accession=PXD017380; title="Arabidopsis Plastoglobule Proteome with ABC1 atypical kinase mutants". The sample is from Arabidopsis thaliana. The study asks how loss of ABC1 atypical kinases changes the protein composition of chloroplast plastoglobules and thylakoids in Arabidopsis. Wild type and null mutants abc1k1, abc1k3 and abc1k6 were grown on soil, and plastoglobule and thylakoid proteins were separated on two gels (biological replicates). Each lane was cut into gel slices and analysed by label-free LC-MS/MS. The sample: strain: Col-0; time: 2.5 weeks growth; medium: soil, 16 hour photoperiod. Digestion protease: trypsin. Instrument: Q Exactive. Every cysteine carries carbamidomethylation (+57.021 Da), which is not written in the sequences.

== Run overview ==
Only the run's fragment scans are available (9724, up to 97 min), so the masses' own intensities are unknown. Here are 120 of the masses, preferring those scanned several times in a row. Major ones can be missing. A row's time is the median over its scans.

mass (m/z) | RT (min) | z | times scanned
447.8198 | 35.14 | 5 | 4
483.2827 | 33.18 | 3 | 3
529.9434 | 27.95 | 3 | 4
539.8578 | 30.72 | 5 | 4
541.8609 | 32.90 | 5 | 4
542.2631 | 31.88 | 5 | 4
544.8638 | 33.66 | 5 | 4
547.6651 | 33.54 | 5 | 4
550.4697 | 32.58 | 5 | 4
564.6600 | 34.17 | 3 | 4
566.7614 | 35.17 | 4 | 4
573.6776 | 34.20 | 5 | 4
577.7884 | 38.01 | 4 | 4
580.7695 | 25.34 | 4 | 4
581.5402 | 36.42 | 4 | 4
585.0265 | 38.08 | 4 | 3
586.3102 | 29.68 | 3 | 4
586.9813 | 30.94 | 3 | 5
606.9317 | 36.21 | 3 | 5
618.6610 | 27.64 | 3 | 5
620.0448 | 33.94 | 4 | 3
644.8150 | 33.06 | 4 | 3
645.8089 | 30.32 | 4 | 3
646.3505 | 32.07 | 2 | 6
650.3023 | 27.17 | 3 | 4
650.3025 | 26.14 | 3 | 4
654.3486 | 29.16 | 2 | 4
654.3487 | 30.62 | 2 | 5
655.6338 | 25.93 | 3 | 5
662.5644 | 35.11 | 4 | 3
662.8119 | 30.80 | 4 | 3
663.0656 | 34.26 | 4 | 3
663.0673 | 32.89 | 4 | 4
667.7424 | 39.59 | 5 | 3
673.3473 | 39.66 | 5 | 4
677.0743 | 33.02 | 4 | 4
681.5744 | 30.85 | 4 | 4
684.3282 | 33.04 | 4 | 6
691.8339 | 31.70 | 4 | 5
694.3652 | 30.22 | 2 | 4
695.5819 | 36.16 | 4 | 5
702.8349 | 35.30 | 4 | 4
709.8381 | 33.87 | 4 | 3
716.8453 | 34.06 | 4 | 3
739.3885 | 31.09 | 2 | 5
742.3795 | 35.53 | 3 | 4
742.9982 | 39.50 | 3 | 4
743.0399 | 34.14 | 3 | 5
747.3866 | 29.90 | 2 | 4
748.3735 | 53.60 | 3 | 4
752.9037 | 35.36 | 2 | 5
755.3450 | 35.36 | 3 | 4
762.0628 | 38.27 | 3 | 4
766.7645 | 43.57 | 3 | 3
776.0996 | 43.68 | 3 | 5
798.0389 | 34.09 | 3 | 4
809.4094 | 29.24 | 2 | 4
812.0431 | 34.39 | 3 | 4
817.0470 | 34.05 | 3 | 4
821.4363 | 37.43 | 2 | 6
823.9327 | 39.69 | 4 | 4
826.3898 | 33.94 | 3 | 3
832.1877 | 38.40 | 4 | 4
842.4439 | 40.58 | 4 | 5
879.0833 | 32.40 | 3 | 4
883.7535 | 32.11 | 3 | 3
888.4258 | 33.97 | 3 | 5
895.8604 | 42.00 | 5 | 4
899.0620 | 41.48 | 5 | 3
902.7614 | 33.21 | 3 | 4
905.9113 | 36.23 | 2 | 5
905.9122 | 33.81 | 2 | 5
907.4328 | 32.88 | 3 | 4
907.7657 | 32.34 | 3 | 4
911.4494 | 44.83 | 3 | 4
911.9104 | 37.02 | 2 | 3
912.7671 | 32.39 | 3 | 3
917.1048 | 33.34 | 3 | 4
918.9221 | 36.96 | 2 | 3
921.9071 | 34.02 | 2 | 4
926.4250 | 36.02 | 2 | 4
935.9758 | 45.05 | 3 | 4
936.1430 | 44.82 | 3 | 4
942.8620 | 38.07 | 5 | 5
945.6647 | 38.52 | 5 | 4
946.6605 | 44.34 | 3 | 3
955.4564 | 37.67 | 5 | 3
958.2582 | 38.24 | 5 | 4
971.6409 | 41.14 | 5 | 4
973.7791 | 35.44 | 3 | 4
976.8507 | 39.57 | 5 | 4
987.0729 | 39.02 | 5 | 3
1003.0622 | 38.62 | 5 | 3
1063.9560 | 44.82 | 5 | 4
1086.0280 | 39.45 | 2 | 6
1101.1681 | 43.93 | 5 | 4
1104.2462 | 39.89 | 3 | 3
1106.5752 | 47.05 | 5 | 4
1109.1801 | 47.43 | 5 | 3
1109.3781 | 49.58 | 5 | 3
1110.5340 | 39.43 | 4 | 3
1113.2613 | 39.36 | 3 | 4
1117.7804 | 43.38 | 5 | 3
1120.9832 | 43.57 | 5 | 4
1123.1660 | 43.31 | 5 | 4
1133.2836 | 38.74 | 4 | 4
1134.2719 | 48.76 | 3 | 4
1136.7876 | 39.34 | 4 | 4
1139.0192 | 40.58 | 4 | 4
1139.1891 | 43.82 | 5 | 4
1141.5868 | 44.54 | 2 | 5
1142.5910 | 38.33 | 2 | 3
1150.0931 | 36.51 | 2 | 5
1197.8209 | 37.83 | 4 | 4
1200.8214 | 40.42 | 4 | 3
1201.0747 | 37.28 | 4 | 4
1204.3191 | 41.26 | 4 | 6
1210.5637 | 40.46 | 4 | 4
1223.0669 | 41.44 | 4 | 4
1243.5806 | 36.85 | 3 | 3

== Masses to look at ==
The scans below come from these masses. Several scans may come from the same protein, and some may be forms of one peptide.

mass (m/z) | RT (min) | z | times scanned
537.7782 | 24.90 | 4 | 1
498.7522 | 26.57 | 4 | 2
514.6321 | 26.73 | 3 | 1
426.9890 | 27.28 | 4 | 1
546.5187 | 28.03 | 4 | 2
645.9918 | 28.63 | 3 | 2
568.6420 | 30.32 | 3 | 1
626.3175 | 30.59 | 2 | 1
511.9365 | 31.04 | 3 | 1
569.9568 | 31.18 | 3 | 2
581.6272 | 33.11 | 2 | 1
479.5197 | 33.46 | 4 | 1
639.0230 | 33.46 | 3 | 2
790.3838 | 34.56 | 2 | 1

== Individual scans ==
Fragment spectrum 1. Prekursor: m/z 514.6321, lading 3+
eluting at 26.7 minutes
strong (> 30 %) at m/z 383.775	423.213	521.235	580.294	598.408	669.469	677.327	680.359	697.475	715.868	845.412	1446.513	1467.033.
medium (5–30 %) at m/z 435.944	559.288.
Marked peaks: 521.235 y5 | 677.327 y7 +GV | 845.412 y9 +PA | 423.213 y9^2+ | 598.408 b5 | 697.475 b6 +V
Peptide matches:
1) RISLKVPAGVDSGSR: 90%

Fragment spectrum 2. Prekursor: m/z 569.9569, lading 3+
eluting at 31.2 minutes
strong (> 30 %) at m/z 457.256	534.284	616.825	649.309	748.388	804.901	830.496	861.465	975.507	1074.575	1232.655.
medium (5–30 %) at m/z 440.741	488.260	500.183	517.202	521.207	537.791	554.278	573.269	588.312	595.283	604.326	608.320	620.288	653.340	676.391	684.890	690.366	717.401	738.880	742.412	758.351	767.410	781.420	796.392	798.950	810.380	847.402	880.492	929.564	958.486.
Marked peaks: 534.284 y4 | 649.309 y5 +D | 748.388 y6 +V | 861.465 y7 +L | 975.507 y8 +N | 488.260 y8^2+ | 1074.575 y9 +V | 537.791 y9^2+ | 588.312 y10^2+ +T | 1232.655 y11 +G | 616.825 y11^2+ | 690.366 y12^2+ +F | 804.901 y14^2+ +DN | 847.402 b8 | 958.486 y8-NH3 | 608.320 y11-NH3^2+ | 738.880 y13-NH3^2+ | 796.392 y14-NH3^2+
Peptide matches:
1) VDNFGTVNLVDACRK: 99%

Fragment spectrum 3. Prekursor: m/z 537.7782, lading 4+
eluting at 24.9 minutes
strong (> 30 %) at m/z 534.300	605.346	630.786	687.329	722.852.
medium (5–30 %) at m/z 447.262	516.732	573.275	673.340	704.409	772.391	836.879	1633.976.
Marked peaks: 447.262 y4 | 534.300 y5 +S | 605.346 y6 +A | 704.409 y7 +V | 516.732 b9^2+ | 573.275 b10^2+ +L | 630.786 b11^2+ +D | 687.329 b12^2+ +L | 722.852 b13^2+ +A | 772.391 b14^2+ +V
Peptide matches:
1) RSYSGNETHLDLAVASGSKR: 90%

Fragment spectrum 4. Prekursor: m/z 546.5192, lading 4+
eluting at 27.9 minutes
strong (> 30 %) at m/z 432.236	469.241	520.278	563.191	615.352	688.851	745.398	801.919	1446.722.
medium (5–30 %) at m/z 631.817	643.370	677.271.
Marked peaks: 615.352 y5 | 631.817 y10^2+ | 688.851 y11^2+ +N | 745.398 y12^2+ +L | 801.919 y13^2+ +L | 563.191 b4-H2O | 677.271 b5-NH3
Peptide matches:
1) QCYELLNKEENFPNKEK: 90%

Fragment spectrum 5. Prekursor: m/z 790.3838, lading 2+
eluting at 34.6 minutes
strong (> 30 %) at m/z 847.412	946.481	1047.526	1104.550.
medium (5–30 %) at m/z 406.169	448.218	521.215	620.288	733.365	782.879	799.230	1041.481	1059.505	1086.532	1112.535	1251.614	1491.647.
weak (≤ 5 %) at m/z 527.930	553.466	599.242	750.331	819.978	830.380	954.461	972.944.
Against scan 2, this peptide measures about 128.10 Da lighter. Moved by the same mass: that scan's y5 to 521.215 (y4 here), y6 to 620.288 (y5 here), y8 to 847.412 (y7 here), y9 to 946.481 (y8 here), y11 to 1104.550 (y10 here).
Marked peaks: 521.215 y4 | 620.288 y5 +V | 847.412 y7 +NL | 946.481 y8 +V | 1047.526 y9 +T | 1104.550 y10 +G | 1251.614 y11 +F | 1086.532 y10-H2O
Peptide matches:
1) VDNFGTVNLVDACR: 99%

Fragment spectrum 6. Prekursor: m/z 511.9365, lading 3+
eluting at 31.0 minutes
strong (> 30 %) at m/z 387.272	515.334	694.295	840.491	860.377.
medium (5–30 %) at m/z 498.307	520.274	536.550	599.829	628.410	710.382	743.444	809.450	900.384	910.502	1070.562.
Marked peaks: 387.272 y3 +IVR | 515.334 y4 +Q | 628.410 y5 +L | 743.444 y6 +S(+27.99) | 840.491 y7 +P | 1070.562 y9 +DD | 599.829 y10^2+ +K | 694.295 b6 | 498.307 y4-NH3
Peptide matches:
1) TSFKDDPS(+27.99)LQIVR: 90%

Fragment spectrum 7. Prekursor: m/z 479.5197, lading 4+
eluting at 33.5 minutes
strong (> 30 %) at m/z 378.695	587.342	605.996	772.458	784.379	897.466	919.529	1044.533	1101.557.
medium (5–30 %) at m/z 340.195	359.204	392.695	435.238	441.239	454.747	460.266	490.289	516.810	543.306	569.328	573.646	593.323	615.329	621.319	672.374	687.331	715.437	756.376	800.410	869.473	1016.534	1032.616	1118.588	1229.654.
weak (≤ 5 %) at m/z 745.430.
Marked peaks: 490.289 y4 | 587.342 y5 +P | 715.437 y6 +K | 772.458 y7 +G | 919.529 y8 +F | 460.266 y8^2+ | 1032.616 y9 +L | 516.810 y9^2+ | 573.646 y14^3+ | 605.996 y15^3+ +P | 569.328 y5-H2O | 441.239 PIET internal | 621.319 PGRFY internal | 784.379 PGRFYY internal
Peptide matches:
1) VPGRFYYLFGKPIETK: 99%

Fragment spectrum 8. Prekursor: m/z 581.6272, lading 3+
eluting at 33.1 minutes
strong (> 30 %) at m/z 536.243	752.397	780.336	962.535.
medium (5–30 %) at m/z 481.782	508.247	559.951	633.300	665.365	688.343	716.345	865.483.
Marked peaks: 665.365 y5 | 752.397 y6 +S | 865.483 y7 +L | 962.535 y8 +P | 536.243 b4 | 633.300 b5 +P | 780.336 b6 +M(+15.99)
Peptide matches:
1) RYSEPM(+15.99)PLSTELFR with an M+1 precursor: 90%

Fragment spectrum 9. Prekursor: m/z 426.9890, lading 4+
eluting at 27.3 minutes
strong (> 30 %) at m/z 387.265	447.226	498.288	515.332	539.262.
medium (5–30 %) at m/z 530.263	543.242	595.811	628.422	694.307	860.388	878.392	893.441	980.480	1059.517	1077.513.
Against scan 6, this peptide measures about 171.14 Da heavier. Recurring here: scan 6's y3, y4 and y5.
Marked peaks: 387.265 y3 +IVR | 515.332 y4 +Q | 628.422 y5 +L | 893.441 b8 | 447.226 b8^2+ | 1077.513 b10 +PS | 539.262 b10^2+ | 595.811 b11^2+ +L | 1059.517 b10-H2O | 530.263 b10-H2O^2+
Peptide matches:
1) AKTSFKDDPSLQIVR: 90%

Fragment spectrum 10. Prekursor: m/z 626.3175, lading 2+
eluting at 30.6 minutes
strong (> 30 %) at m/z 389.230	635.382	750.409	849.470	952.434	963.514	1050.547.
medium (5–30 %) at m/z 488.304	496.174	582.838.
Marked peaks: 488.304 y4 | 635.382 y5 +F | 750.409 y6 +D | 849.470 y7 +V | 963.514 y8 +N | 1050.547 y9 +S
Peptide matches:
1) SNSNVDFVIEK: 99%

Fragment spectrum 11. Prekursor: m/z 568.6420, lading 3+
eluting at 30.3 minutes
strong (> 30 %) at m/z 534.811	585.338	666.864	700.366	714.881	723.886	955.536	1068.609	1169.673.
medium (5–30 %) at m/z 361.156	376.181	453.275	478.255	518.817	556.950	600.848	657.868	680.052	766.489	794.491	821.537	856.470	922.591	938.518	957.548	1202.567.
Marked peaks: 376.181 y3 +KND | 700.366 y7 | 856.470 y8 +R | 955.536 y9 +V | 1068.609 y10 +I | 534.811 y10^2+ | 1169.673 y11 +T | 585.338 y11^2+ | 666.864 y12^2+ +Y | 723.886 y13^2+ +N | 938.518 y9-NH3 | 657.868 y12-H2O^2+ | 714.881 y13-H2O^2+
Peptide matches:
1) SGINYTIVRPGGLKND: 99%

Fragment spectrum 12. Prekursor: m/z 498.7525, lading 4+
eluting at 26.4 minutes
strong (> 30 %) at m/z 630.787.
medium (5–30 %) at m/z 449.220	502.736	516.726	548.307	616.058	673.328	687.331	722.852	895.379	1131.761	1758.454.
Relative to scan 3, this peptide measures about 156.10 Da lighter. Shared peaks include that scan's b9^2+, b11^2+, b12^2+ and b13^2+. Moved by the same mass: scan 3's y7 to 548.307 (y6 here).
Marked peaks: 548.307 y6 | 895.379 b8 | 516.726 b9^2+ +H | 630.787 b11^2+ +LD | 687.331 b12^2+ +L | 722.852 b13^2+ +A
Peptide matches:
1) RSYSGNETHLDLAVASGSK: 90%

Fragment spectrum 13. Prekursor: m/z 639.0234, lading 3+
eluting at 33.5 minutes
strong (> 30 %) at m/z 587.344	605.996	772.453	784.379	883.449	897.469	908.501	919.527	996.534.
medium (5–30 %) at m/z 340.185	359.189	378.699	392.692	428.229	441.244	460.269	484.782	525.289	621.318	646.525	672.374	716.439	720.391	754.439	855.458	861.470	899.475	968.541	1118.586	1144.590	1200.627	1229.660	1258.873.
The same neutral mass as scan 7, at another charge and at about the same time. The peaks in common include scan 7's y5, y7, y8 and y8^2+.
Marked peaks: 587.344 y5 | 772.453 y7 +GK | 919.527 y8 +F | 460.269 y8^2+ | 908.501 y15^2+ | 720.391 b6 | 883.449 b7 +Y | 996.534 b8 +L | 1200.627 b10 +FG | 359.189 y3-H2O | 754.439 y7-H2O | 855.458 a7 | 968.541 a8 | 621.318 PGRFY internal | 784.379 PGRFYY internal
Peptide matches:
1) VPGRFYYLFGKPIETK: 90%

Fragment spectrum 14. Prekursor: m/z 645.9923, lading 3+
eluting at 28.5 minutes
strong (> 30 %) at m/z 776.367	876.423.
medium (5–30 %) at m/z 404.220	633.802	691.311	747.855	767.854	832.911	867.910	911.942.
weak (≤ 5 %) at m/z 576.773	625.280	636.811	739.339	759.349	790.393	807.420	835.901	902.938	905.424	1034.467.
Marked peaks: 807.420 y6 | 404.220 y6^2+ | 576.773 y9^2+ +TED | 633.802 y10^2+ +N | 691.311 y11^2+ +D | 747.855 y12^2+ +L | 776.367 y13^2+ +G | 832.911 y14^2+ +I | 876.423 y15^2+ +S | 911.942 y16^2+ +A | 790.393 y6-NH3 | 905.424 y7-NH3 | 1034.467 y8-NH3 | 625.280 y10-NH3^2+ | 739.339 y12-NH3^2+ | 767.854 y13-NH3^2+ | 867.910 y15-NH3^2+ | 902.938 y16-H2O^2+
Peptide matches:
1) LASIGLDNTEDNRQAYR: 99%

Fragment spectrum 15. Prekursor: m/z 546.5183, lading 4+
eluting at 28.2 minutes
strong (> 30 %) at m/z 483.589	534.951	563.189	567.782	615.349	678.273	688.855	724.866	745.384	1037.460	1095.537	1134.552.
Same precursor as scan 4 and at about the same time. The peaks in common include that scan's y5, y11^2+ and y12^2+.
Marked peaks: 615.349 y5 | 1134.552 y9 | 567.782 y9^2+ | 688.855 y11^2+ +NK | 745.384 y12^2+ +L | 534.951 y13^3+ +L | 563.189 b4-H2O
Peptide matches:
1) QCYELLNKEENFPNKEK: 90%

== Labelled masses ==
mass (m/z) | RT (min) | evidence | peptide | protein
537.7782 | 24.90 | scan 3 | RSYSGNETHLDLAVASGSKR | At1g78140
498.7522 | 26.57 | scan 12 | RSYSGNETHLDLAVASGSK | At1g78140
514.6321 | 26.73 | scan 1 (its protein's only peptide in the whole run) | RISLKVPAGVDSGSR | DJA6 (rests on one peptide)
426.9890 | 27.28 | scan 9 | AKTSFKDDPSLQIVR | At2g34460
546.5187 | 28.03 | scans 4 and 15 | QCYELLNKEENFPNKEK | At1g78140
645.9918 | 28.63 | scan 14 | LASIGLDNTEDNRQAYR | FBA3
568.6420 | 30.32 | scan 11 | SGINYTIVRPGGLKND | At2g34460
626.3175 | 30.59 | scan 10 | SNSNVDFVIEK | At1g78140
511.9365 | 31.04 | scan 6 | TSFKDDPS(+27.99)LQIVR | At2g34460
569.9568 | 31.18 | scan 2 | VDNFGTVNLVDACRK | At2g34460
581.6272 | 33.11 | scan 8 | RYSEPM(+15.99)PLSTELFR with an M+1 precursor | At1g78140
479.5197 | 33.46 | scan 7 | VPGRFYYLFGKPIETK | PES1
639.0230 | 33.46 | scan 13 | VPGRFYYLFGKPIETK | PES1
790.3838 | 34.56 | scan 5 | VDNFGTVNLVDACR | At2g34460

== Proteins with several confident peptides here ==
- Scans 2, 5, 6, 9 and 11: 5 peptides of Uncharacterized protein At2g34460, chloroplastic (At2g34460, Q8H124). These scans cover residues 83-97, 136-150 and 200-215 of its 280 residues.
- Scans 3, 4, 8, 10, 12 and 15: 5 peptides of Uncharacterized methyltransferase At1g78140, chloroplastic (At1g78140, Q8LBV4). These scans cover residues 55-65, 111-143 and 221-237 of its 355 residues.